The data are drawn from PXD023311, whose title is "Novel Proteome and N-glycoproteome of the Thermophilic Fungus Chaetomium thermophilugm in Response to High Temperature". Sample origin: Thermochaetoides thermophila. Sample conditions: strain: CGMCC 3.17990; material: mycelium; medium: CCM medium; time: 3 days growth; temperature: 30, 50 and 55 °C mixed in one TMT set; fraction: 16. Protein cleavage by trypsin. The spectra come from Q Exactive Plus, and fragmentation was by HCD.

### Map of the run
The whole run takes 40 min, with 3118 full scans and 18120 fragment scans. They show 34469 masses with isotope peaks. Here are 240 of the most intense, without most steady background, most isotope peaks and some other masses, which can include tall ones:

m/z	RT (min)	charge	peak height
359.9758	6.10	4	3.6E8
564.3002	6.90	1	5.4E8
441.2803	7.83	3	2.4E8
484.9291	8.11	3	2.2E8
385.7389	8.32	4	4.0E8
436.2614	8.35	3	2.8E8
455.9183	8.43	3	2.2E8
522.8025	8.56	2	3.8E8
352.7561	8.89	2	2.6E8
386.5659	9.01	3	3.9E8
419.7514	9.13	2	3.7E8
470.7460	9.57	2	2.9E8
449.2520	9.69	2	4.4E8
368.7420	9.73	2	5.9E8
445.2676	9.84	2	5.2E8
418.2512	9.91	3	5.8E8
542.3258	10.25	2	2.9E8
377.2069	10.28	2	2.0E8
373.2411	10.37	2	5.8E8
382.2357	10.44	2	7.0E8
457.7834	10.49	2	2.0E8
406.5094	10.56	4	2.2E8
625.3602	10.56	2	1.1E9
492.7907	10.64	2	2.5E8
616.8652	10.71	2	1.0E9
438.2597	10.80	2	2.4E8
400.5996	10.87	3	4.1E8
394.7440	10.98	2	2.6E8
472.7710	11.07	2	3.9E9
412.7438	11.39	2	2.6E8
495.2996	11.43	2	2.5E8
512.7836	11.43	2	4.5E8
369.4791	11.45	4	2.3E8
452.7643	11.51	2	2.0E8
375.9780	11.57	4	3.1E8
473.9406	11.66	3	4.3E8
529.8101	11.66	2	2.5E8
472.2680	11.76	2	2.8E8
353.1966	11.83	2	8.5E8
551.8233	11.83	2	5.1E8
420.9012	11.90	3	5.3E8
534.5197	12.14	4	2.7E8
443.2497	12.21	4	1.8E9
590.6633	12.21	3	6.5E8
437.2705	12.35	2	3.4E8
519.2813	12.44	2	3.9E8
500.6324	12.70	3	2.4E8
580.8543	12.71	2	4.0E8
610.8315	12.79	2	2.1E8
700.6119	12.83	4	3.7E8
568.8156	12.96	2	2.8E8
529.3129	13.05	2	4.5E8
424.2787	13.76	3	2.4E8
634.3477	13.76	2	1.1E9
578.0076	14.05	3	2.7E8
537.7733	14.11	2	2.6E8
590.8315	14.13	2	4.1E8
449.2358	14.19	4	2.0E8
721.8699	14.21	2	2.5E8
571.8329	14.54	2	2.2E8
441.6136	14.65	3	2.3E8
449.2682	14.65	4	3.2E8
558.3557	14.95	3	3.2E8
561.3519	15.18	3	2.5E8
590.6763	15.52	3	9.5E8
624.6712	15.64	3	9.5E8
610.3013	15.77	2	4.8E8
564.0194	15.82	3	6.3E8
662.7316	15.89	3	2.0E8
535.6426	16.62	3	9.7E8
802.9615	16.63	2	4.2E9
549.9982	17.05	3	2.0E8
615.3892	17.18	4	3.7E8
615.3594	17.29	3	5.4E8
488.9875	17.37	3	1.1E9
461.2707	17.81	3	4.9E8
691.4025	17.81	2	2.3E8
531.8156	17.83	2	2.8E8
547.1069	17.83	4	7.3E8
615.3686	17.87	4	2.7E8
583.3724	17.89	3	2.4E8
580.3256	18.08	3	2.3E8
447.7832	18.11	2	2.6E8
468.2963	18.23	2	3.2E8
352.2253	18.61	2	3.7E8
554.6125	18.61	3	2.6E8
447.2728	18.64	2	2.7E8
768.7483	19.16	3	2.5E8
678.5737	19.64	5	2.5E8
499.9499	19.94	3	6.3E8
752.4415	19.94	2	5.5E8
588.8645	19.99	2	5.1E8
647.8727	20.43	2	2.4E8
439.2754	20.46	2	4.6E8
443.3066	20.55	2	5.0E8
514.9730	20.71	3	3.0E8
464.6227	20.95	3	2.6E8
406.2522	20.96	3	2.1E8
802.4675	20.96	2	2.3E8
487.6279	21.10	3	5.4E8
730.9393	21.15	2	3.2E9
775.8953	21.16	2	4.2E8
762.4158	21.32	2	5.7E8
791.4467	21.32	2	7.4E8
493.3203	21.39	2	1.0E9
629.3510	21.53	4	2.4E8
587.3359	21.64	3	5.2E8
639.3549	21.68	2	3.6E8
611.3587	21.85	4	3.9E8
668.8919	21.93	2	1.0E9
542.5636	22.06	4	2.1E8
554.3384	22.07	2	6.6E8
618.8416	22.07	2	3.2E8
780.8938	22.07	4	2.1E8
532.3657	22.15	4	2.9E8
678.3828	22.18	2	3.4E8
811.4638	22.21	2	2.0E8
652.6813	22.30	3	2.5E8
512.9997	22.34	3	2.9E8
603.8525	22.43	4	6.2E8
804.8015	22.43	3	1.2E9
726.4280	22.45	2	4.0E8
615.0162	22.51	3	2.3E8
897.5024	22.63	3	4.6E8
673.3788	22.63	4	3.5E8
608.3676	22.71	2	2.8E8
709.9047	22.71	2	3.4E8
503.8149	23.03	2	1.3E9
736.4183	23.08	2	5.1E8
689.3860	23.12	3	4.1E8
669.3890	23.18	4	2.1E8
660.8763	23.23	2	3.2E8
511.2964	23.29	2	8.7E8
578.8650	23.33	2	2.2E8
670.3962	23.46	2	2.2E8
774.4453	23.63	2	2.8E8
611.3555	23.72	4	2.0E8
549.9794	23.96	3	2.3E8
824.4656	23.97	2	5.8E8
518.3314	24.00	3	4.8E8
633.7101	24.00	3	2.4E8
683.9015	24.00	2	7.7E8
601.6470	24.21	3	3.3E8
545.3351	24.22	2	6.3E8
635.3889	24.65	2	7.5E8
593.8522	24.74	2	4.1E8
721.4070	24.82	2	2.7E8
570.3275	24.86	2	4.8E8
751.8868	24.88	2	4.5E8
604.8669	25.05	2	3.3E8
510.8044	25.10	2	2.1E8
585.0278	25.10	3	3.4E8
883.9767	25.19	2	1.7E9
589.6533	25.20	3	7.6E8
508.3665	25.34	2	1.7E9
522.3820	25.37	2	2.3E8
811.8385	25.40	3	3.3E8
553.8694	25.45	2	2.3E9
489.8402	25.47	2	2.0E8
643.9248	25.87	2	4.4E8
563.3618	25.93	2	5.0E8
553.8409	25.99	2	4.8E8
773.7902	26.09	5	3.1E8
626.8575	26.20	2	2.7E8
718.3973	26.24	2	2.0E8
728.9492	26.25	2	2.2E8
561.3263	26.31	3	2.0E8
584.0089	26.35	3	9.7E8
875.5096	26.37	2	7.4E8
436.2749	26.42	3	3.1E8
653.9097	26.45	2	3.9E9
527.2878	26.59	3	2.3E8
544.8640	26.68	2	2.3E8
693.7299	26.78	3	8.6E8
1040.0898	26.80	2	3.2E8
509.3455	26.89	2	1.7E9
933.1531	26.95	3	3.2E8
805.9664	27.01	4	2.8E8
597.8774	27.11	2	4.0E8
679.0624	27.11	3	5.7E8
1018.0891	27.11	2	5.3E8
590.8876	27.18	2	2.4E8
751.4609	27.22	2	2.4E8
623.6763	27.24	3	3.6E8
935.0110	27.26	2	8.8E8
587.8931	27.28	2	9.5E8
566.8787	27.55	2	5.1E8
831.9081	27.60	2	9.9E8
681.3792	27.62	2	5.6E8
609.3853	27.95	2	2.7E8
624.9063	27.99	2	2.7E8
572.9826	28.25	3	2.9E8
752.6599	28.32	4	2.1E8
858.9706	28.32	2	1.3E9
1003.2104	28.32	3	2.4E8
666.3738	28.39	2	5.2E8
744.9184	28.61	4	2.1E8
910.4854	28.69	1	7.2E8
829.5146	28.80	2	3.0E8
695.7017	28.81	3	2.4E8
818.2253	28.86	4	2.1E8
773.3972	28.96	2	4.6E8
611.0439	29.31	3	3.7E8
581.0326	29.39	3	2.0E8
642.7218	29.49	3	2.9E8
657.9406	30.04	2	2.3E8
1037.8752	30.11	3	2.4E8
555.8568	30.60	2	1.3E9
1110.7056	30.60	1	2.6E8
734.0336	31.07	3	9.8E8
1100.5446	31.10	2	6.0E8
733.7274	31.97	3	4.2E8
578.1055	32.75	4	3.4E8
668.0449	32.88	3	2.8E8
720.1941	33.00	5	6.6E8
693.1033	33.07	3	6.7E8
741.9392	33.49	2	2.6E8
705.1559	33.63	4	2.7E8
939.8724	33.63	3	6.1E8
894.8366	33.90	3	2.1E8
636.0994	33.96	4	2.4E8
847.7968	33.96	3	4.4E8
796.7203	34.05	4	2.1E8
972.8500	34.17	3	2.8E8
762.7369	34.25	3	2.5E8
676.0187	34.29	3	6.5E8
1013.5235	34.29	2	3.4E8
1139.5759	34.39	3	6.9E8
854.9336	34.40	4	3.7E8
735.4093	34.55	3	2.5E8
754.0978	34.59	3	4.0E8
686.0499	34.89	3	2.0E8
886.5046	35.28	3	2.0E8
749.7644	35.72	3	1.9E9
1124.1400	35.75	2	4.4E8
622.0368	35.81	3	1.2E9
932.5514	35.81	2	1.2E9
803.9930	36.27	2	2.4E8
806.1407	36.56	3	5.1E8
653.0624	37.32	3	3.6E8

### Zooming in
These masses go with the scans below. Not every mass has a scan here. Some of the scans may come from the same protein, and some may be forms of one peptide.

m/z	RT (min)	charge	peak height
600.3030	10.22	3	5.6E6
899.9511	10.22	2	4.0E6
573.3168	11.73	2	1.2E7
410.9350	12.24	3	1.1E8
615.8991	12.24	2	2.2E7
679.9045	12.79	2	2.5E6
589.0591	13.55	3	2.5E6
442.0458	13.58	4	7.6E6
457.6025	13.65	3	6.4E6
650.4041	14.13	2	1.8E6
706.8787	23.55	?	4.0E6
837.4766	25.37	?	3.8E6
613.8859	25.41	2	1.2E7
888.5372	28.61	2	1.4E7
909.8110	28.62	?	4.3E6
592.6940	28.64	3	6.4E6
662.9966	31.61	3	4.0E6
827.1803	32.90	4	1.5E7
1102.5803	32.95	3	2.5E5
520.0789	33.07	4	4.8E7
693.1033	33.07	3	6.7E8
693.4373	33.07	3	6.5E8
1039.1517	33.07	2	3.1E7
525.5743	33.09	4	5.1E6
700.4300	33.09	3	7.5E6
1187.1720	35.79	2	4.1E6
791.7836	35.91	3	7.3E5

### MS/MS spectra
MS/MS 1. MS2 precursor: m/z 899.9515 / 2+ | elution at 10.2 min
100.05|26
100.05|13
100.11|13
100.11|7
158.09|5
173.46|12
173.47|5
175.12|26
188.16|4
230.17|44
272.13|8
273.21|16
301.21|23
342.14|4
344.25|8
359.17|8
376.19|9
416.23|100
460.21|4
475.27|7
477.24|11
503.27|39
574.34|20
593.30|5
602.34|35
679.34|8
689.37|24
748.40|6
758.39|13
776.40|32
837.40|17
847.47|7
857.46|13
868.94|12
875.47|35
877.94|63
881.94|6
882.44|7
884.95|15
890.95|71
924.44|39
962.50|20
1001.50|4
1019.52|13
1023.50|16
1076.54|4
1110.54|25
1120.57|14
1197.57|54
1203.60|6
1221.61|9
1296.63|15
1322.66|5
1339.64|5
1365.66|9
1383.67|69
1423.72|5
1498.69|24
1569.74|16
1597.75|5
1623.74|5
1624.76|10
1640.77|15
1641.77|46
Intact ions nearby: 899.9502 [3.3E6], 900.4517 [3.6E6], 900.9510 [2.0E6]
What each peak is: 175.12 [y1 +R], 376.19 [y3 +SN], 477.24 [y4 +T], 679.34 [y6 +TT], 837.40 [y8 +GT], 924.44 [y9 +S], 1023.50 [y10 +V], 1110.54 [y11 +S], 1197.57 [y12 +S], 1296.63 [y13 +V], 1383.67 [y14 +S], 1498.69 [y15 +D], 301.21 [b1 +(tmt)-A], 416.23 [b2 +D], 503.27 [b3 +S], 602.34 [b4 +V], 689.37 [b5 +S], 776.40 [b6 +S], 875.47 [b7 +V], 962.50 [b8 +S], 1019.52 [b9 +G], 1120.57 [b10 +T], 1221.61 [b11 +T], 1322.66 [b12 +T], 1423.72 [b13 +T], 158.09 [y1-17], 272.13 [y2-17], 359.17 [y3-17], 460.21 [y4-17], 1365.66 [y14-18], 758.39 [b6-18], 857.46 [b7-18], 1001.50 [b9-18], 1203.60 [b11-18], 273.21 [a1], 475.27 [a3], 574.34 [a4], 748.40 [a6], 847.47 [a7], 890.95 [p-18^2], 230.17 [whole tag]
Sequence: (tmt)-ADSVSSVSGTTTTSNR
Match probability: 99%
Other candidates: -
Source protein: Methyltransferase domain-containing protein (CTHT_0068510, G0SH32, Chaetomium thermophilum)

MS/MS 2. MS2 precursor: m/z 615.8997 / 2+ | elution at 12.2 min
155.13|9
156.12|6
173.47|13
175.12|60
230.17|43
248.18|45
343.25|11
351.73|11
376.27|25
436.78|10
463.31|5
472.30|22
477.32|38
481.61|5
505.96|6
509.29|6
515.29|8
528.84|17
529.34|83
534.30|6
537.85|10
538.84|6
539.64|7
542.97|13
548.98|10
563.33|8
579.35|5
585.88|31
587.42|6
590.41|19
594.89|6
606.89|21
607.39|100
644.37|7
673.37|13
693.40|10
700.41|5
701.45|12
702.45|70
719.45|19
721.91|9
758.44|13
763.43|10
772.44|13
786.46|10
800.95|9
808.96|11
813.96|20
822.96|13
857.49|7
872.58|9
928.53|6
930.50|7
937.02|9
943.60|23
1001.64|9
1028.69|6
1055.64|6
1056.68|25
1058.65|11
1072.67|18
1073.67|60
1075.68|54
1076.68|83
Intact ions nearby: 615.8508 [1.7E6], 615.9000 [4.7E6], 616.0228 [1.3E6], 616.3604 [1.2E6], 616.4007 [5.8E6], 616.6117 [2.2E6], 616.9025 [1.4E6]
What each peak is: 175.12 [y1 +R], 529.34 [y5], 644.37 [y6 +D], 587.42 [b1 +(tmt)-K(tmt)], 702.45 [b2 +D], 436.78 [b4^2 +VA], 943.60 [b5 +A], 472.30 [b5^2], 1056.68 [b6 +L], 528.84 [b6^2], 1028.69 [a6], 606.89 [p-18^2], 607.39 [p-17^2], 230.17 [whole tag]
Sequence: (tmt)-K(tmt)DVAALR
Match probability: 90%
Other candidates: (tmt)-K(tmt)DGALLR, 5%
Source protein: 60S ribosomal protein l9-like protein (CTHT_0009740, G0S0E5, Chaetomium thermophilum)

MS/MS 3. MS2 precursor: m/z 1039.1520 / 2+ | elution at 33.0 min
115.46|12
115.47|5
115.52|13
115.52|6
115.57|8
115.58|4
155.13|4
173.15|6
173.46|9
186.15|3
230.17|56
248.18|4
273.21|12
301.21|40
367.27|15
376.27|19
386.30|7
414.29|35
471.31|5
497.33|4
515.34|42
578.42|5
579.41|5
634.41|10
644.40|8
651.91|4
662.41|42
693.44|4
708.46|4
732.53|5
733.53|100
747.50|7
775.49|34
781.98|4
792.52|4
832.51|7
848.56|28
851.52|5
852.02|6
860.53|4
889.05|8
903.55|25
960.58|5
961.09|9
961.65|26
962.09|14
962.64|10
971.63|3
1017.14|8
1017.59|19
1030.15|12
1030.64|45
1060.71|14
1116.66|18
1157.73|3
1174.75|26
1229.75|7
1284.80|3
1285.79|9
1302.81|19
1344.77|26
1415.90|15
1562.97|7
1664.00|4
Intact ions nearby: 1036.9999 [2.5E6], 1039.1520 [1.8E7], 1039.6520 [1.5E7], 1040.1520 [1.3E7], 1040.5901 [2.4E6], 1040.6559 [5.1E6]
What each peak is: 376.27 [y1 +K(tmt)], 733.53 [y2 +K(tmt)], 848.56 [y3 +D], 1060.71 [y5 +VI], 1174.75 [y6 +N], 1302.81 [y7 +Q], 651.91 [y7^2], 1415.90 [y8 +L], 708.46 [y8^2], 1562.97 [y9 +F], 781.98 [y9^2], 1664.00 [y10 +T], 832.51 [y10^2], 889.05 [y11^2 +L], 301.21 [b1 +(tmt)-A], 414.29 [b2 +L], 515.34 [b3 +T], 662.41 [b4 +F], 775.49 [b5 +L], 903.55 [b6 +Q], 1017.59 [b7 +N], 1116.66 [b8 +V], 1229.75 [b9 +I], 1344.77 [b10 +D], 851.52 [b11^2 +K(tmt)], 1157.73 [y6-17], 1284.80 [y7-18], 1285.79 [y7-17], 497.33 [b3-18], 644.40 [b4-18], 273.21 [a1], 386.30 [a2], 634.41 [a4], 747.50 [a5], 1030.15 [p-18^2], 1030.64 [p-17^2], 230.17 [whole tag], 852.02 [b11^2 13C]
Sequence: (tmt)-ALTFLQNVIDK(tmt)K(tmt)
Match probability: 99%
Other candidates: -
Source protein: Large ribosomal subunit protein uL22 (CTHT_0067970, G0SGY1, Chaetomium thermophilum)

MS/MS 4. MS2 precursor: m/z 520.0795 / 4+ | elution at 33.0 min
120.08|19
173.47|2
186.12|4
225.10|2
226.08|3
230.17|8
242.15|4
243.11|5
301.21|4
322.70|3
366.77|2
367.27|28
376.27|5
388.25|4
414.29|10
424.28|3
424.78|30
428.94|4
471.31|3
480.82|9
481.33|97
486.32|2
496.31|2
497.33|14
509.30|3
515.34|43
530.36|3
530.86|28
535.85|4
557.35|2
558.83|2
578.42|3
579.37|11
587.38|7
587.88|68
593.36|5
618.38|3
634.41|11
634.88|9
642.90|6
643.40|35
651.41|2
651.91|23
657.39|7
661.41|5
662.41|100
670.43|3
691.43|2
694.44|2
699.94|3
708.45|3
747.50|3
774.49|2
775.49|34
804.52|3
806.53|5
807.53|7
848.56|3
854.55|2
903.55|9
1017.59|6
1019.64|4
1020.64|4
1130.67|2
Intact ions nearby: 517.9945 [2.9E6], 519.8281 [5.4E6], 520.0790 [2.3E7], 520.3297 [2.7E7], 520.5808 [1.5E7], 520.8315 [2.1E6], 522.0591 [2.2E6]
Same neutral mass as scan 3, at another charge and at about the same time. Recurring here: scan 3's b4, b5, b6, b7, y1, y3, y7^2 and y8^2.
What each peak is: 376.27 [y1 +K(tmt)], 367.27 [y2^2 +K(tmt)], 848.56 [y3 +D], 424.78 [y3^2], 481.33 [y4^2 +I], 530.86 [y5^2 +V], 587.88 [y6^2 +N], 651.91 [y7^2 +Q], 708.45 [y8^2 +L], 301.21 [b1 +(tmt)-A], 414.29 [b2 +L], 515.34 [b3 +T], 662.41 [b4 +F], 775.49 [b5 +L], 903.55 [b6 +Q], 1017.59 [b7 +N], 579.37 [y6-17^2], 642.90 [y7-18^2], 643.40 [y7-17^2], 699.94 [y8-17^2], 497.33 [b3-18], 634.41 [a4], 747.50 [a5], 242.15 [int LQ], 243.11 [int QN], 120.08 [Imm-F], 230.17 [whole tag]
Sequence: (tmt)-ALTFLQNVIDK(tmt)K(tmt)
Match probability: 99%
Other candidates: -
Source protein: Large ribosomal subunit protein uL22 (CTHT_0067970, G0SGY1, Chaetomium thermophilum)

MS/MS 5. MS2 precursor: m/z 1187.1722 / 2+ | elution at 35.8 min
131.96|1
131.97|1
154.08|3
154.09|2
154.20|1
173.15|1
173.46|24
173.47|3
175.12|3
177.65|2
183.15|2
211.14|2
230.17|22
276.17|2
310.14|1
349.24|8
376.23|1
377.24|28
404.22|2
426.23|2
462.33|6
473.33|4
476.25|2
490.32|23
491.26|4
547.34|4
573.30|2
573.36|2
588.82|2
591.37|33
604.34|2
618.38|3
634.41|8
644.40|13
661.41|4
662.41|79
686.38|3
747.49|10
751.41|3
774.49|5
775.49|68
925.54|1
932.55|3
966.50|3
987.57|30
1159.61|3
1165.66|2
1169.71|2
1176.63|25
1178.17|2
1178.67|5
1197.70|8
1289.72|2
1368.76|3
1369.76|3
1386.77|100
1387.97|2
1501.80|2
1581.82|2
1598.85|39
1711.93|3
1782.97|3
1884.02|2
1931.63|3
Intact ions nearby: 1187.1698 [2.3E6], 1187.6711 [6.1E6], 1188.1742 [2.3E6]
What each peak is: 175.12 [y1 +R], 276.17 [y2 +T], 404.22 [y3 +Q], 491.26 [y4 +S], 604.34 [y5 +I], 751.41 [y6 +F], 966.50 [y8 +SQ], 1176.63 [y10 +PL], 588.82 [y10^2], 1289.72 [y11 +I], 1386.77 [y12 +P], 1501.80 [y13 +D], 1598.85 [y14 +P], 1711.93 [y15 +L], 1782.97 [y16 +A], 1884.02 [y17 +T], 377.24 [b1 +(tmt)-F], 490.32 [b2 +I], 591.37 [b3 +T], 662.41 [b4 +A], 775.49 [b5 +L], 987.57 [b7 +PD], 1197.70 [b9 +PI], 1159.61 [y10-17], 1368.76 [y12-18], 1581.82 [y14-17], 573.36 [b3-18], 644.40 [b4-18], 349.24 [a1], 462.33 [a2], 634.41 [a4], 747.49 [a5], 1169.71 [a9], 1178.17 [p-18^2], 1178.67 [p-17^2], 183.15 [int LP-28], 211.14 [int LP], 310.14 [int PDP], 426.23 [int PLSQ], 476.25 [int LSQF], 573.30 [int PLSQF], 686.38 [int PLSQFI], 230.17 [whole tag], 1369.76 [y12-18 13C]
Sequence: (tmt)-FITALPDPIPLSQFISQTR
Match probability: 99%
Other candidates: -
Source protein: Endodeoxyribonuclease-like protein (CTHT_0030030, G0S8I7, Chaetomium thermophilum)

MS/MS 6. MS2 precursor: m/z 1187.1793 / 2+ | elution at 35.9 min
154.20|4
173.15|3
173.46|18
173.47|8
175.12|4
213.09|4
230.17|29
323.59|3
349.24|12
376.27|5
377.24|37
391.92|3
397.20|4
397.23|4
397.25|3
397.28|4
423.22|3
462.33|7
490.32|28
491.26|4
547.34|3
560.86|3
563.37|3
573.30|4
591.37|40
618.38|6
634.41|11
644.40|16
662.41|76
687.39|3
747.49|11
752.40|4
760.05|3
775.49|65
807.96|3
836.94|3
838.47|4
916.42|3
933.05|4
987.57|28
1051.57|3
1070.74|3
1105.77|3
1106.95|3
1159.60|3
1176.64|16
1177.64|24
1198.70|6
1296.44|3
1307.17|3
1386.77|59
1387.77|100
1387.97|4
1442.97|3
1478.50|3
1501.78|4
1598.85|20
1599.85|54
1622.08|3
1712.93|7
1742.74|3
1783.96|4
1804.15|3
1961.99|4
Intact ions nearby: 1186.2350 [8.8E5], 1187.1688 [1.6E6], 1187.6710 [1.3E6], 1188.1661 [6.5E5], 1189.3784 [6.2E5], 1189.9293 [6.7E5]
Same precursor as scan 5 and at about the same time. Shared peaks include that scan's b4, b5, b7, y1, y4, y10, y12 and y14.
What each peak is: 175.12 [y1 +R], 491.26 [y4 +SQT], 1176.64 [y10], 1386.77 [y12 +PI], 1598.85 [y14 +PD], 377.24 [b1 +(tmt)-F], 490.32 [b2 +I], 591.37 [b3 +T], 662.41 [b4 +A], 775.49 [b5 +L], 987.57 [b7 +PD], 1159.60 [y10-17], 644.40 [b4-18], 349.24 [a1], 462.33 [a2], 563.37 [a3], 634.41 [a4], 747.49 [a5], 213.09 [int PD], 423.22 [int LPDP], 573.30 [int PLSQF], 230.17 [whole tag]
Sequence: (tmt)-FITALPDPIPLSQFISQTR
Match probability: 90%
Other candidates: -
Source protein: Endodeoxyribonuclease-like protein (CTHT_0030030, G0S8I7, Chaetomium thermophilum)

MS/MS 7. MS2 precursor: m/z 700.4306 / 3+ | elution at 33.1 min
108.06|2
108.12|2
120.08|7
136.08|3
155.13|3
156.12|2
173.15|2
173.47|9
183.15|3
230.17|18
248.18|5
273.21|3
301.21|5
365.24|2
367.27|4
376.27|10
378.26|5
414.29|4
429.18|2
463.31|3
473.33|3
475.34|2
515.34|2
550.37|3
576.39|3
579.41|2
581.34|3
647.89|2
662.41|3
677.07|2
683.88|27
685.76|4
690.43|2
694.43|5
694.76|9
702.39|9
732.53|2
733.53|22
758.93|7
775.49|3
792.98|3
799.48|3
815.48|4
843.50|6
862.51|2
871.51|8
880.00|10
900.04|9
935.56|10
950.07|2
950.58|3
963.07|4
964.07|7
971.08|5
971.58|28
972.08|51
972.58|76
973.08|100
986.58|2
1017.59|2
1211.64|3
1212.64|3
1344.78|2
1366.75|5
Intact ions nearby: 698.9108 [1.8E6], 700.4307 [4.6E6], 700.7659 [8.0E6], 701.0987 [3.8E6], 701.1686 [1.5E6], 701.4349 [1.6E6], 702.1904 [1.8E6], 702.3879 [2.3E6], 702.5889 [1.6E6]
Relative to scan 3, the neutral mass is about 21.98 Da heavier. The peaks in common include scan 3's b1, b2, b3, b4, b5, b7, y1 and y2. Moved by the same mass, divided by the ion's charge: that scan's b10 to 1366.75, b11^2 to 862.51, y9^2 to 792.98, y10^2 to 843.50, y11^2 to 900.04.
What each peak is: 376.27 [y1 +K(tmt)], 733.53 [y2 +K(tmt)], 367.27 [y2^2], 792.98 [y9^2], 843.50 [y10^2 +T], 900.04 [y11^2 +L], 301.21 [b1 +(tmt)-A], 414.29 [b2 +L], 515.34 [b3 +T], 662.41 [b4 +F], 775.49 [b5 +L], 1017.59 [b7 +QN], 1366.75 [b10 +VID(na)], 862.51 [b11^2 +K(tmt)], 273.21 [a1], 694.43 [p-18^3], 694.76 [p-17^3], 120.08 [Imm-F], 230.17 [whole tag]
Sequence: (tmt)-ALTFLQNVIDK(tmt)K(tmt) with a sodium ion in place of a proton (+21.982 Da); the site is not settled
Match probability: 90%
Other candidates: -
Source protein: Large ribosomal subunit protein uL22 (CTHT_0067970, G0SGY1, Chaetomium thermophilum)

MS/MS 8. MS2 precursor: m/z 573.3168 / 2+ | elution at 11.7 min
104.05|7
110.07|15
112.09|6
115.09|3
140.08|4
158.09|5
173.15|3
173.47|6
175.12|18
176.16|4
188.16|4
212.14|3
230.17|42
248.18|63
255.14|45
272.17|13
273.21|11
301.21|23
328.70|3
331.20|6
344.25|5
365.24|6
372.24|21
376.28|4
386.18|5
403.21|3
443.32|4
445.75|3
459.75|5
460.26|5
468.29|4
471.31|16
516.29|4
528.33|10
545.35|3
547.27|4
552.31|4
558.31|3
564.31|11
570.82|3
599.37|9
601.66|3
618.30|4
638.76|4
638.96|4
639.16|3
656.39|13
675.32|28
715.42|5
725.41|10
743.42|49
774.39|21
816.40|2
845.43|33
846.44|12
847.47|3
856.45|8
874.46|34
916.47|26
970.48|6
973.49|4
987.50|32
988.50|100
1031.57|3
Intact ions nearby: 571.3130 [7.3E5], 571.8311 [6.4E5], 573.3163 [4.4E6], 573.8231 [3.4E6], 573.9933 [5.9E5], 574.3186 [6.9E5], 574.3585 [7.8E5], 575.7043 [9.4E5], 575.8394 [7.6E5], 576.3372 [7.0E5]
What each peak is: 175.12 [y1 +R], 272.17 [y2 +P], 403.21 [y3 +M], 547.27 [y5 +GS], 618.30 [y6 +A], 675.32 [y7 +G], 774.39 [y8 +V], 845.43 [y9 +A], 301.21 [b1 +(tmt)-A], 372.24 [b2 +A], 471.31 [b3 +V], 528.33 [b4 +G], 599.37 [b5 +A], 656.39 [b6 +G], 743.42 [b7 +S], 874.46 [b8 +M], 158.09 [y1-17], 255.14 [y2-17], 386.18 [y3-17], 725.41 [b7-18], 856.45 [b8-18], 273.21 [a1], 344.25 [a2], 443.32 [a3], 564.31 [p-18^2], 104.05 [Imm-M], 112.09 [Imm-R-17], 230.17 [whole tag]
Sequence: (tmt)-AAVGAGSMPR
Match probability: 99%
Other candidates: -
Source protein: Methyltransferase domain-containing protein (CTHT_0068510, G0SH32, Chaetomium thermophilum)

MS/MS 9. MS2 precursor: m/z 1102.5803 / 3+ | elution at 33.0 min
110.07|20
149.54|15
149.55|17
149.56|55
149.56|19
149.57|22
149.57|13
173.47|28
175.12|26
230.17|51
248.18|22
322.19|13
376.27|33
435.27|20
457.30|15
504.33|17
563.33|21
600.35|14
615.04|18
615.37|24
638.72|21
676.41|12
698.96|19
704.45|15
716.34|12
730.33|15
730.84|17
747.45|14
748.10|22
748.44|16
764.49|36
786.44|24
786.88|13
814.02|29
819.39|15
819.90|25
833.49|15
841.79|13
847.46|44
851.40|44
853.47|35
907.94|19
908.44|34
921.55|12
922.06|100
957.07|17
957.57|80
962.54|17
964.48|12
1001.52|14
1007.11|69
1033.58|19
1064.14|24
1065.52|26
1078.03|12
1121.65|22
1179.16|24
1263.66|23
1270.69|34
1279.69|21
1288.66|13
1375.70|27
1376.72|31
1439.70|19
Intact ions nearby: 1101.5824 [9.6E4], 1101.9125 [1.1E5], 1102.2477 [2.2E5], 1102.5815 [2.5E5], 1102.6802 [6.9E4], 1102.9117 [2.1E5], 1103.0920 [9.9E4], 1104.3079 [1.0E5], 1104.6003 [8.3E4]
What each peak is: 376.27 [y1 +K(tmt)], 504.33 [y2 +Q], 704.45 [y4 +TV], 833.49 [y5 +E], 962.54 [y6 +E], 1033.58 [y7 +A], 1263.66 [y9 +TE], 1376.72 [y10 +L], 1375.70 [y21^2], 457.30 [b2 +(tmt)-IN], 1065.52 [b7], 730.33 [b10^2 +PC(cam)H], 786.88 [b11^2 +I], 851.40 [b12^2 +E], 907.94 [b13^2 +L], 964.48 [b14^2 +I], 1001.52 [b7-64], 110.07 [Imm-H], 230.17 [whole tag], 730.84 [b10^2 13C], 908.44 [b13^2 13C]
Sequence: (tmt)-INPYM(ox)SNPC(cam)HIELILTEAEETVQK(tmt) picked at isotope +2
Match probability: 90%
Other candidates: -
Source protein: Large ribosomal subunit protein uL22 (CTHT_0067970, G0SGY1, Chaetomium thermophilum)

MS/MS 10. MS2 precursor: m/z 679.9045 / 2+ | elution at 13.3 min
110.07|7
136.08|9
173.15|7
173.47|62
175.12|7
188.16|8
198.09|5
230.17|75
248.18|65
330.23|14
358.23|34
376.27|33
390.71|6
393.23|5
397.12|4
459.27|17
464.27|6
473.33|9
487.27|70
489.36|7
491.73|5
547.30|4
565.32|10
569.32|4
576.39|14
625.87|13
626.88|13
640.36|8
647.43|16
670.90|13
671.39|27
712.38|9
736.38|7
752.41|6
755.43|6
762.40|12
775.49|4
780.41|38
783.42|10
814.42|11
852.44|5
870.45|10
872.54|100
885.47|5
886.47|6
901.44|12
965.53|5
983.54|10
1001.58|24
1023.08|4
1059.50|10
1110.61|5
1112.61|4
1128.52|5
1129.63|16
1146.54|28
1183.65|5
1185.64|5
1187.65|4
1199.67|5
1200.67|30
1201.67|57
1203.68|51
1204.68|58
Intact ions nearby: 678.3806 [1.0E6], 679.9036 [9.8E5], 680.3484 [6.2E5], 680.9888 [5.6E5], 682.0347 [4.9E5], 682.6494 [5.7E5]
What each peak is: 376.27 [y1 +K(tmt)], 489.36 [y2 +L], 576.39 [y3 +S], 647.43 [y4 +A], 775.49 [y5 +Q], 872.54 [y6 +P], 1001.58 [y7 +E], 358.23 [b1 +(tmt)-Q], 487.27 [b2 +E], 712.38 [b4 +PQ], 783.42 [b5 +A], 870.45 [b6 +S], 983.54 [b7 +L], 852.44 [b6-18], 965.53 [b7-18], 330.23 [a1], 459.27 [a2], 755.43 [a5], 670.90 [p-18^2], 671.39 [p-17^2], 230.17 [whole tag]
Sequence: (tmt)-QEPQASLK(tmt)
Match probability: 99%
Other candidates: -
Source protein: Uncharacterized protein (CTHT_0030950, G0S472, Chaetomium thermophilum)

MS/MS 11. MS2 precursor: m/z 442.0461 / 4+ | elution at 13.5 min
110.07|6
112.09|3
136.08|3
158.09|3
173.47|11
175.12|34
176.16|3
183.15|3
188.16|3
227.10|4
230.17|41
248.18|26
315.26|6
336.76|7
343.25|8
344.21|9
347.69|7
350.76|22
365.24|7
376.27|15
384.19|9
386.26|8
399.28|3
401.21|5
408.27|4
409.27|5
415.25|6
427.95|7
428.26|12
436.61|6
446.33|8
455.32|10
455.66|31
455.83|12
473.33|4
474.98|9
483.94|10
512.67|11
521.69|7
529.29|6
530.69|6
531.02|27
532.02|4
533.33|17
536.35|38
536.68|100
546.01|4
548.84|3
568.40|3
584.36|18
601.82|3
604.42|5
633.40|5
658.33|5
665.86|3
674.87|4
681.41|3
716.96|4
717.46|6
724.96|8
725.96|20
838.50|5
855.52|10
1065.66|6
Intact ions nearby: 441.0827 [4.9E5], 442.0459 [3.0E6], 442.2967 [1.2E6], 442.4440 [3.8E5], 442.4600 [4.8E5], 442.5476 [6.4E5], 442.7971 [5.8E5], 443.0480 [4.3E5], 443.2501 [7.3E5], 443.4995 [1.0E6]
What each peak is: 175.12 [y1 +R], 401.21 [y3 +PE], 855.52 [y5 +PK(tmt)], 428.26 [y5^2], 1065.66 [y7 +PI], 533.33 [y7^2], 474.98 [y8^3 +K(tmt)], 343.25 [b1 +(tmt)-I], 350.76 [b2^2 +K(tmt)], 399.28 [b3^2 +P], 455.83 [b4^2 +I], 455.66 [b6^3 +PK(tmt)], 531.02 [b8^3 +PE], 158.09 [y1-17], 384.19 [y3-17], 838.50 [y5-17], 315.26 [a1], 568.40 [int K(tmt)PI], 584.36 [int K(tmt)PE], 681.41 [int PK(tmt)PE], 112.09 [Imm-R-17], 230.17 [whole tag]
Sequence: (tmt)-IK(tmt)PIPK(tmt)PER
Match probability: 99%
Other candidates: -
Source protein: Zinc finger domain-containing protein (CTHT_0053050, G0SDU7, Chaetomium thermophilum)

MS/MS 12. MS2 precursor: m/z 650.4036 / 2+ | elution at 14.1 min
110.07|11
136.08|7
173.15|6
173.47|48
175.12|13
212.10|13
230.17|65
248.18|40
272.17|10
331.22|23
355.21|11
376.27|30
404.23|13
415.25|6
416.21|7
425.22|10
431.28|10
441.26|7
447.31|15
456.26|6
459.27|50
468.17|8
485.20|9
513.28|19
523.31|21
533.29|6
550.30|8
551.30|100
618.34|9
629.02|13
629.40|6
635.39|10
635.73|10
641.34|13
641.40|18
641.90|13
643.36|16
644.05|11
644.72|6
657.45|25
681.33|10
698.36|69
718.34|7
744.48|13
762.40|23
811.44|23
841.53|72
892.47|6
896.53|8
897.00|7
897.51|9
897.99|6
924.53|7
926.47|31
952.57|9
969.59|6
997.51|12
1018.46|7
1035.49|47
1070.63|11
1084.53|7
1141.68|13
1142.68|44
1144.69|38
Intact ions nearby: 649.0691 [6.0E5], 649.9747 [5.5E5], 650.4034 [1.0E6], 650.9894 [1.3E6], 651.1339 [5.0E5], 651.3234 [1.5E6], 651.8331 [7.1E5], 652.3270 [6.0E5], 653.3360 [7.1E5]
What each peak is: 376.27 [y1 +K(tmt)], 447.31 [y2 +A], 657.45 [y4 +PL], 744.48 [y5 +S], 841.53 [y6 +P], 969.59 [y7 +Q], 331.22 [b1 +(tmt)-T], 459.27 [b2 +Q], 643.36 [b4 +PS], 924.53 [b7 +PLA], 952.57 [y7-17], 441.26 [b2-18], 431.28 [a2], 641.40 [p-18^2], 641.90 [p-17^2], 230.17 [whole tag]
Sequence: (tmt)-TQPSPLAK(tmt)
Match probability: 99%
Other candidates: -
Source protein: DNA-directed RNA polymerase III subunit RPC9 (CTHT_0004750, G0RXY7, Chaetomium thermophilum)

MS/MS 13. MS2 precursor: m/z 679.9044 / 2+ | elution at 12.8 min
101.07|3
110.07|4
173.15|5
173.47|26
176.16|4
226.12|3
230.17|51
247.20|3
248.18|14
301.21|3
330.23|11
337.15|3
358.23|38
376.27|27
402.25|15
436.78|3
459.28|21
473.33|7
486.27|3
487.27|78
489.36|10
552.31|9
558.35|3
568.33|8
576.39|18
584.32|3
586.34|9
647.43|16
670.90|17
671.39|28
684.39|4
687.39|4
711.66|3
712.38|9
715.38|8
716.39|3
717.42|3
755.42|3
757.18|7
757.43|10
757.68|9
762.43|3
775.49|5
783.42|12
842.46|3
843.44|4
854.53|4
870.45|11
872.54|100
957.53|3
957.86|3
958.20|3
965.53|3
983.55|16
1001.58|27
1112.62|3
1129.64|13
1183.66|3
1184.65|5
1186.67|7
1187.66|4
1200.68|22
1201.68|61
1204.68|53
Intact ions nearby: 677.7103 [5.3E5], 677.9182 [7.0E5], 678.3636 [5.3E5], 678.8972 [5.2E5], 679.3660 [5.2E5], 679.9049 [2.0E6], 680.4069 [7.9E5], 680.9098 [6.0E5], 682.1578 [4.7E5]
The same precursor as scan 10. Recurring here: scan 10's b6, y1, y2, y3, y4, y5, y6 and y7.
What each peak is: 376.27 [y1 +K(tmt)], 489.36 [y2 +L], 576.39 [y3 +S], 647.43 [y4 +A], 775.49 [y5 +Q], 872.54 [y6 +P], 436.78 [y6^2], 1001.58 [y7 +E], 358.23 [b1 +(tmt)-Q], 487.27 [b2 +E], 584.32 [b3 +P], 712.38 [b4 +Q], 783.42 [b5 +A], 870.45 [b6 +S], 854.53 [y6-18], 965.53 [b7-18], 330.23 [a1], 459.28 [a2], 684.39 [a4], 755.42 [a5], 842.46 [a6], 670.90 [p-18^2], 671.39 [p-17^2], 226.12 [int PQ], 101.07 [Imm-Q], 230.17 [whole tag]
Sequence: (tmt)-QEPQASLK(tmt)
Match probability: 99%
Other candidates: -
Source protein: Uncharacterized protein (CTHT_0030950, G0S472, Chaetomium thermophilum)

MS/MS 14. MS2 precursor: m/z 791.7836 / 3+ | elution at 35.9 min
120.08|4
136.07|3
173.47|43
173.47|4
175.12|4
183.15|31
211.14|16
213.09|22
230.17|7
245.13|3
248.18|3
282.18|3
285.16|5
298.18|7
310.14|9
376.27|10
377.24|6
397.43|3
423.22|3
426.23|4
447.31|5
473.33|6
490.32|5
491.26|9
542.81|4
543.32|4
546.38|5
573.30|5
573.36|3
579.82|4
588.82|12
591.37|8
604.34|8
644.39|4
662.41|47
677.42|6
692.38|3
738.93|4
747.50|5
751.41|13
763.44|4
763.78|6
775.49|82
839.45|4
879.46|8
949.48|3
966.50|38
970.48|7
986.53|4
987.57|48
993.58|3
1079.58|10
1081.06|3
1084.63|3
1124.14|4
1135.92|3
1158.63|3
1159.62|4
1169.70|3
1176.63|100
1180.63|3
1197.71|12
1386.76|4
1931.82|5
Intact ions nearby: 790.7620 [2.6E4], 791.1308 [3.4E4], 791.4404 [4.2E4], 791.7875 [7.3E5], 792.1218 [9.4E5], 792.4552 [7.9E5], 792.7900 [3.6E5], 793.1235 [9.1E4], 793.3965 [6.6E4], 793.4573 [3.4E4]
The same neutral mass as scan 5, at another charge and at about the same time. Shared peaks include that scan's y1, y4, y5, y6, y8, y10, y10^2 and y12.
What each peak is: 175.12 [y1 +R], 491.26 [y4 +SQT], 604.34 [y5 +I], 751.41 [y6 +F], 879.46 [y7 +Q], 966.50 [y8 +S], 1079.58 [y9 +L], 1176.63 [y10 +P], 588.82 [y10^2], 1386.76 [y12 +PI], 377.24 [b1 +(tmt)-F], 490.32 [b2 +I], 591.37 [b3 +T], 662.41 [b4 +A], 775.49 [b5 +L], 987.57 [b7 +PD], 1084.63 [b8 +P], 1197.71 [b9 +I], 949.48 [y8-17], 1158.63 [y10-18], 579.82 [y10-18^2], 573.36 [b3-18], 644.39 [b4-18], 747.50 [a5], 183.15 [int LP-28], 211.14 [int LP], 213.09 [int PD], 282.18 [int ALP], 298.18 [int PLS], 310.14 [int PDP], 423.22 [int LPDP], 426.23 [int PLSQ], 573.30 [int PLSQF], 120.08 [Imm-F], 230.17 [whole tag], 1159.62 [y10-18 13C]
Sequence: (tmt)-FITALPDPIPLSQFISQTR
Match probability: 99%
Other candidates: -
Source protein: Endodeoxyribonuclease-like protein (CTHT_0030030, G0S8I7, Chaetomium thermophilum)

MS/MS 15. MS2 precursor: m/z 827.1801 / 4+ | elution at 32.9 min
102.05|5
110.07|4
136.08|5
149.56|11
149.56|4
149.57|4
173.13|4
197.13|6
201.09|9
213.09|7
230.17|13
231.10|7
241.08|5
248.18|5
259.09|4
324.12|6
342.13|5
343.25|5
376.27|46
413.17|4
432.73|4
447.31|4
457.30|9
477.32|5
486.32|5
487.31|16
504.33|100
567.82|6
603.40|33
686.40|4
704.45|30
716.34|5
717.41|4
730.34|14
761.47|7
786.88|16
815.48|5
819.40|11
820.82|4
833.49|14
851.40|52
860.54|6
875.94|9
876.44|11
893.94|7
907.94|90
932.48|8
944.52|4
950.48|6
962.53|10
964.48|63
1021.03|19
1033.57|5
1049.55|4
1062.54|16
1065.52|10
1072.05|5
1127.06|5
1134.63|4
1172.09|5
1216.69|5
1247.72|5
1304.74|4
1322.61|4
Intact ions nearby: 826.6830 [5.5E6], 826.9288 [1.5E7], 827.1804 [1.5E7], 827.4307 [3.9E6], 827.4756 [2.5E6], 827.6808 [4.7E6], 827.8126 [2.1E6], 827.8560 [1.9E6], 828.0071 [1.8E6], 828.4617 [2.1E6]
What each peak is: 376.27 [y1 +K(tmt)], 504.33 [y2 +Q], 603.40 [y3 +V], 704.45 [y4 +T], 833.49 [y5 +E], 962.53 [y6 +E], 1033.57 [y7 +A], 343.25 [b1 +(tmt)-I], 457.30 [b2 +N], 717.41 [b4 +PY], 1065.52 [b7 +M(ox)SN], 1322.61 [b9 +PC(cam)], 730.34 [b10^2 +H], 786.88 [b11^2 +I], 851.40 [b12^2 +E], 907.94 [b13^2 +L], 964.48 [b14^2 +I], 1021.03 [b15^2 +L], 486.32 [y2-18], 487.31 [y2-17], 815.48 [y5-18], 944.52 [y6-18], 1062.54 [b16-18^2], 1127.06 [b17-18^2], 201.09 [int EA], 213.09 [int TE-18], 231.10 [int TE], 241.08 [int EE-18], 259.09 [int EE], 102.05 [Imm-E], 110.07 [Imm-H], 136.08 [Imm-Y], 230.17 [whole tag]
Sequence: (tmt)-INPYM(ox)SNPC(cam)HIELILTEAEETVQK(tmt) picked at isotope +2
Match probability: 99%
Other candidates: -
Source protein: Large ribosomal subunit protein uL22 (CTHT_0067970, G0SGY1, Chaetomium thermophilum)

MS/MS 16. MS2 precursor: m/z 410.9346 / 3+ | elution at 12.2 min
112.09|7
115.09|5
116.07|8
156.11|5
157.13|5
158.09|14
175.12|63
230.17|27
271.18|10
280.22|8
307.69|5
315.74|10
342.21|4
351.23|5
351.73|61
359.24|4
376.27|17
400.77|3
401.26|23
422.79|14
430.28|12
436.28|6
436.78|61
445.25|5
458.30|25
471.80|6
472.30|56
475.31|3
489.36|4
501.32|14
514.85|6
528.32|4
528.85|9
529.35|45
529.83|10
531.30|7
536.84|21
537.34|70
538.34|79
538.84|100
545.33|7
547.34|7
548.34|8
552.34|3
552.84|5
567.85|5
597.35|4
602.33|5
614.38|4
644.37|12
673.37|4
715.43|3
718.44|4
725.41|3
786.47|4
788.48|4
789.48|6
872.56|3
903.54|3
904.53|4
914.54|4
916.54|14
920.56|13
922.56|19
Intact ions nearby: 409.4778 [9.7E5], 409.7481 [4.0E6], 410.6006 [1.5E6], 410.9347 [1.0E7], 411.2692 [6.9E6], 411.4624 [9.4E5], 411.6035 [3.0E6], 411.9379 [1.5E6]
Same neutral mass as scan 2, in a different charge state and at about the same time. Shared peaks include scan 2's b4^2, b5^2, b6^2, y1, y5 and y6.
What each peak is: 175.12 [y1 +R], 359.24 [y3 +AL], 430.28 [y4 +A], 529.35 [y5 +V], 644.37 [y6 +D], 351.73 [b2^2 +(tmt)-K(tmt)D], 401.26 [b3^2 +V], 872.56 [b4 +A], 436.78 [b4^2], 472.30 [b5^2 +A], 528.85 [b6^2 +L], 158.09 [y1-17], 271.18 [y2-17], 342.21 [y3-17], 112.09 [Imm-R-17], 230.17 [whole tag]
Sequence: (tmt)-K(tmt)DVAALR
Match probability: 99%
Other candidates: -
Source protein: 60S ribosomal protein l9-like protein (CTHT_0009740, G0S0E5, Chaetomium thermophilum)

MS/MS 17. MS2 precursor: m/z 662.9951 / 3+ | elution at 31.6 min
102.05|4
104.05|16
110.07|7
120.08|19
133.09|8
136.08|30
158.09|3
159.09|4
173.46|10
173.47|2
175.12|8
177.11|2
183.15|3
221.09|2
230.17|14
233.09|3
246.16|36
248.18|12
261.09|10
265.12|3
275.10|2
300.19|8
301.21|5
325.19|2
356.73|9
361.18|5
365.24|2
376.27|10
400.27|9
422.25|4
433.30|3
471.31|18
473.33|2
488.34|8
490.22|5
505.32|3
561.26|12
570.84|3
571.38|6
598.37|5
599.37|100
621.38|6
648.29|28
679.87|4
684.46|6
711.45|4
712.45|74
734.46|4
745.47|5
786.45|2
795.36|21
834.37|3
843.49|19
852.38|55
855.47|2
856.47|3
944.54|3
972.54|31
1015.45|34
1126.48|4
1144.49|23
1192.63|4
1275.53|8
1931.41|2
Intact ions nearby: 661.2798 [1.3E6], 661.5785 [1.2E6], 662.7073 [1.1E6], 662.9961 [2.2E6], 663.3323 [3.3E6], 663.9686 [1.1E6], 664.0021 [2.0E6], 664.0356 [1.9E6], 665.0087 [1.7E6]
What each peak is: 175.12 [y1 +R], 246.16 [y2 +A], 361.18 [y3 +D], 490.22 [y4 +E], 561.26 [y5 +A], 648.29 [y6 +S], 795.36 [y7 +F], 852.38 [y8 +G], 1015.45 [y9 +Y], 1144.49 [y10 +E], 1275.53 [y11 +M], 301.21 [b1 +(tmt)-A], 400.27 [b2 +V], 471.31 [b3 +A], 599.37 [b4 +Q], 712.45 [b5 +I], 843.49 [b6 +M], 972.54 [b7 +E], 1192.63 [b9 +YG], 158.09 [y1-17], 834.37 [y8-18], 1126.48 [y10-18], 571.38 [a4], 684.46 [a5], 944.54 [a7], 221.09 [int YG], 233.09 [int ME-28], 261.09 [int ME], 102.05 [Imm-E], 104.05 [Imm-M], 120.08 [Imm-F], 136.08 [Imm-Y], 230.17 [whole tag]
Sequence: (tmt)-AVAQIMEYGFSAEDAR
Match probability: 99%
Other candidates: -
Source protein: UBA domain-containing protein (CTHT_0065230, G0SG67, Chaetomium thermophilum)

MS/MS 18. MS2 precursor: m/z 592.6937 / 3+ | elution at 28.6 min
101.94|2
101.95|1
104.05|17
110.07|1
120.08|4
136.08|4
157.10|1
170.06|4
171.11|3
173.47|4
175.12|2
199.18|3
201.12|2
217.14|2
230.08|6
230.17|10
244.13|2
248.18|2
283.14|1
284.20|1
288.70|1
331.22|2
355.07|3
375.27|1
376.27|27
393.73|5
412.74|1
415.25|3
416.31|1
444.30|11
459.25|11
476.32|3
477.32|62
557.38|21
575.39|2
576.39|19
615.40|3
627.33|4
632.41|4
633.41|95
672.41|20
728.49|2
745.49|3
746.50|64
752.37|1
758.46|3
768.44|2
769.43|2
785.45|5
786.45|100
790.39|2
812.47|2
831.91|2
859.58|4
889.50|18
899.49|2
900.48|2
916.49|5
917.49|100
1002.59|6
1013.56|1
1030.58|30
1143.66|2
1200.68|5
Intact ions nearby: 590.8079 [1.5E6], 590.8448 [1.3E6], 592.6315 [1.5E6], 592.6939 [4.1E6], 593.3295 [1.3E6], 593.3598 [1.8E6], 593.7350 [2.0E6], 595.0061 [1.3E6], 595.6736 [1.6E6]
What each peak is: 376.27 [y1 +K(tmt)], 477.32 [y2 +T], 576.39 [y3 +V], 288.70 [y3^2], 633.41 [y4 +G], 746.50 [y5 +I], 859.58 [y6 +I], 331.22 [b1 +(tmt)-T], 444.30 [b2 +I], 557.38 [b3 +I], 672.41 [b4 +N(deam)], 786.45 [b5 +N], 917.49 [b6 +M], 1030.58 [b7 +I], 1143.66 [b8 +I], 1200.68 [b9 +G], 615.40 [y4-18], 728.49 [y5-18], 768.44 [b5-18], 769.43 [b5-17], 899.49 [b6-18], 1013.56 [b7-17], 416.31 [a2], 758.46 [a5], 889.50 [a6], 1002.59 [a7], 157.10 [int GV], 171.11 [int IG], 201.12 [int VT], 230.08 [int N(deam)N], 284.20 [int IIG], 104.05 [Imm-M], 230.17 [whole tag]
Sequence: (tmt)-TIIN(deam)NMIIGVTK(tmt)
Match probability: 98%
Other candidates: -
Source protein: 60S ribosomal protein l9-like protein (CTHT_0009740, G0S0E5, Chaetomium thermophilum)

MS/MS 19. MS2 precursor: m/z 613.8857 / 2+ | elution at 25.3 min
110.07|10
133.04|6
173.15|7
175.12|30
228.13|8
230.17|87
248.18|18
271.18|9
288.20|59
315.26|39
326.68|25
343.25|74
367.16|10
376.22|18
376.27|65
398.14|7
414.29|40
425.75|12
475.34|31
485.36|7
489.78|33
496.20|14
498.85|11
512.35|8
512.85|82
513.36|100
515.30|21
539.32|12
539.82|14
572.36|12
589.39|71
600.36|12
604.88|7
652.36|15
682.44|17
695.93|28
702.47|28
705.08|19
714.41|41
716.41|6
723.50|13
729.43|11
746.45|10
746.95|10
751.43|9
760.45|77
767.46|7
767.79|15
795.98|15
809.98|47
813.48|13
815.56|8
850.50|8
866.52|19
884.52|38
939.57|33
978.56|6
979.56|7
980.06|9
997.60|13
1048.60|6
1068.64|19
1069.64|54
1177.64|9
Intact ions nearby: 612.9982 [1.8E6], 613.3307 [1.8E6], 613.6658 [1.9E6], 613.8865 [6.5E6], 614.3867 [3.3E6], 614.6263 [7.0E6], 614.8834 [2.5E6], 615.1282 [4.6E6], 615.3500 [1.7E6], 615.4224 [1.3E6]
What each peak is: 175.12 [y1 +R], 288.20 [y2 +I], 714.41 [y6], 813.48 [y7 +V], 884.52 [y8 +A], 343.25 [b1 +(tmt)-L], 414.29 [b2 +A], 513.36 [b3 +V], 723.50 [b5 +PL], 939.57 [b7 +SE], 271.18 [y2-17], 315.26 [a1], 485.36 [a3], 604.88 [p-18^2], 230.17 [whole tag]
Sequence: (tmt)-LAVPLSEIR
Match probability: 99%
Other candidates: -
Source protein: Methyltransferase domain-containing protein (CTHT_0068510, G0SH32, Chaetomium thermophilum)

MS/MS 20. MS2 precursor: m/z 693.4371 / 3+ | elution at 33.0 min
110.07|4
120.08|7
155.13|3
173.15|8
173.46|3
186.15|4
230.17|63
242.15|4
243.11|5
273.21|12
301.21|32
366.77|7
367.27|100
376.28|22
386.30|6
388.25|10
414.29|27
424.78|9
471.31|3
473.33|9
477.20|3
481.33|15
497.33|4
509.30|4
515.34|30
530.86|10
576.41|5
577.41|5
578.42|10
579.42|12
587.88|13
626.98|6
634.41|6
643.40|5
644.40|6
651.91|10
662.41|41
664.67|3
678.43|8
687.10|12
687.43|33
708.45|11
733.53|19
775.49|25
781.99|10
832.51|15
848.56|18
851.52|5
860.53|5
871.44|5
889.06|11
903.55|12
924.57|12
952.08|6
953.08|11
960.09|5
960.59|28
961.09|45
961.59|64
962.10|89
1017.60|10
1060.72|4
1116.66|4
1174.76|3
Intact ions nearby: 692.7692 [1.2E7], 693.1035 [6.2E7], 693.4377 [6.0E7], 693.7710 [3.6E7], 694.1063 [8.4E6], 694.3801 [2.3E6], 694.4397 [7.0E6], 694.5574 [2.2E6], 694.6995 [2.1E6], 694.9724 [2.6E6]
What each peak is: 376.28 [y1 +K(tmt)], 733.53 [y2 +K(tmt)], 367.27 [y2^2], 848.56 [y3 +D], 424.78 [y3^2], 481.33 [y4^2 +I], 1060.72 [y5 +V], 530.86 [y5^2], 1174.76 [y6 +N], 587.88 [y6^2], 651.91 [y7^2 +Q], 708.45 [y8^2 +L], 781.99 [y9^2 +F], 832.51 [y10^2 +T], 889.06 [y11^2 +L], 301.21 [b1 +(tmt)-A], 414.29 [b2 +L], 515.34 [b3 +T], 662.41 [b4 +F], 775.49 [b5 +L], 903.55 [b6 +Q], 1017.60 [b7 +N], 1116.66 [b8 +V], 851.52 [b11^2 +IDK(tmt)], 643.40 [y7-17^2], 497.33 [b3-18], 644.40 [b4-18], 273.21 [a1], 386.30 [a2], 634.41 [a4], 687.10 [p-18^3], 687.43 [p-17^3], 242.15 [int LQ], 243.11 [int QN], 120.08 [Imm-F], 230.17 [whole tag]
Sequence: (tmt)-ALTFLQNVIDK(tmt)K(tmt) picked at isotope +1
Match probability: 99%
Other candidates: -
Source protein: Large ribosomal subunit protein uL22 (CTHT_0067970, G0SGY1, Chaetomium thermophilum)

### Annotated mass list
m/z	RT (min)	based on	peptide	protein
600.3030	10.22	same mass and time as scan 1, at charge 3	(tmt)-ADSVSSVSGTTTTSNR	Methyltransferase domain-containing protein (G0SH32)
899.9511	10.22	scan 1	(tmt)-ADSVSSVSGTTTTSNR	Methyltransferase domain-containing protein (G0SH32)
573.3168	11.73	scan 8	(tmt)-AAVGAGSMPR	Methyltransferase domain-containing protein (G0SH32)
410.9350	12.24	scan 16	(tmt)-K(tmt)DVAALR	60S ribosomal protein l9-like protein (G0S0E5)
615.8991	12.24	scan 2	(tmt)-K(tmt)DVAALR	60S ribosomal protein l9-like protein (G0S0E5)
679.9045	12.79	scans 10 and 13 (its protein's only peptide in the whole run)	(tmt)-QEPQASLK(tmt)	Uncharacterized protein (G0S472) (rests on one peptide)
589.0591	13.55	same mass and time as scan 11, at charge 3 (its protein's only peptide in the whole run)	(tmt)-IK(tmt)PIPK(tmt)PER	Zinc finger domain-containing protein (G0SDU7) (rests on one peptide)
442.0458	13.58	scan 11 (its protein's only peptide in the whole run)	(tmt)-IK(tmt)PIPK(tmt)PER	Zinc finger domain-containing protein (G0SDU7) (rests on one peptide)
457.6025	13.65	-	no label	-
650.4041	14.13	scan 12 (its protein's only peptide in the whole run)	(tmt)-TQPSPLAK(tmt)	DNA-directed RNA polymerase III subunit RPC9 (G0RXY7) (rests on one peptide)
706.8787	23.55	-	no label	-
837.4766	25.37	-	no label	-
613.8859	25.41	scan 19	(tmt)-LAVPLSEIR	Methyltransferase domain-containing protein (G0SH32)
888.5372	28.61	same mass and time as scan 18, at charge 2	(tmt)-TIIN(deam)NMIIGVTK(tmt)	60S ribosomal protein l9-like protein (G0S0E5)
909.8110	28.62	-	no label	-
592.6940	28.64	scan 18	(tmt)-TIIN(deam)NMIIGVTK(tmt)	60S ribosomal protein l9-like protein (G0S0E5)
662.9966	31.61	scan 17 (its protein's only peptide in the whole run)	(tmt)-AVAQIMEYGFSAEDAR	UBA domain-containing protein (G0SG67) (rests on one peptide)
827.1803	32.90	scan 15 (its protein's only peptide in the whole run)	(tmt)-INPYM(ox)SNPC(cam)HIELILTEAEETVQK(tmt) picked at isotope +2	Large ribosomal subunit protein uL22 (G0SGY1) (rests on one peptide)
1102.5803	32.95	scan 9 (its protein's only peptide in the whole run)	(tmt)-INPYM(ox)SNPC(cam)HIELILTEAEETVQK(tmt) picked at isotope +2	Large ribosomal subunit protein uL22 (G0SGY1) (rests on one peptide)
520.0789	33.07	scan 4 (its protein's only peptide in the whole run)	(tmt)-ALTFLQNVIDK(tmt)K(tmt)	Large ribosomal subunit protein uL22 (G0SGY1) (rests on one peptide)
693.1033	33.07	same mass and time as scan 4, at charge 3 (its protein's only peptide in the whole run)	(tmt)-ALTFLQNVIDK(tmt)K(tmt)	Large ribosomal subunit protein uL22 (G0SGY1) (rests on one peptide)
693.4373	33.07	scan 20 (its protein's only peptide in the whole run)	(tmt)-ALTFLQNVIDK(tmt)K(tmt) picked at isotope +1	Large ribosomal subunit protein uL22 (G0SGY1) (rests on one peptide)
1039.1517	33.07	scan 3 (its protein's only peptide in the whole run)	(tmt)-ALTFLQNVIDK(tmt)K(tmt)	Large ribosomal subunit protein uL22 (G0SGY1) (rests on one peptide)
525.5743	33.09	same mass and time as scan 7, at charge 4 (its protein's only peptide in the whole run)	(tmt)-ALTFLQNVIDK(tmt)K(tmt) with a sodium ion in place of a proton (+21.982 Da) (unlocalised)	Large ribosomal subunit protein uL22 (G0SGY1) (rests on one peptide)
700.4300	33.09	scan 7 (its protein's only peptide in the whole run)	(tmt)-ALTFLQNVIDK(tmt)K(tmt) with a sodium ion in place of a proton (+21.982 Da) (unlocalised)	Large ribosomal subunit protein uL22 (G0SGY1) (rests on one peptide)
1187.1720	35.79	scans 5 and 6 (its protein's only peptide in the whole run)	(tmt)-FITALPDPIPLSQFISQTR	Endodeoxyribonuclease-like protein (G0S8I7) (rests on one peptide)
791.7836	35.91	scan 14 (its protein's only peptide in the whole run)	(tmt)-FITALPDPIPLSQFISQTR	Endodeoxyribonuclease-like protein (G0S8I7) (rests on one peptide)

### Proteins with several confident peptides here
- Scans 1, 8 and 19: 3 peptides of Methyltransferase domain-containing protein (CTHT_0068510, G0SH32, Chaetomium thermophilum). These scans cover residues 229-254 and 573-581 of its 692 residues.
- Scans 2, 16 and 18: 2 peptides of 60S ribosomal protein l9-like protein (CTHT_0009740, G0S0E5, Chaetomium thermophilum). These scans cover residues 100-106 and 110-121 of its 229 residues.
- Scans 3, 4, 7, 9, 15 and 20: 2 peptides of Large ribosomal subunit protein uL22 (CTHT_0067970, G0SGY1, Chaetomium thermophilum). These scans cover residues 44-55 and 136-159 of its 187 residues.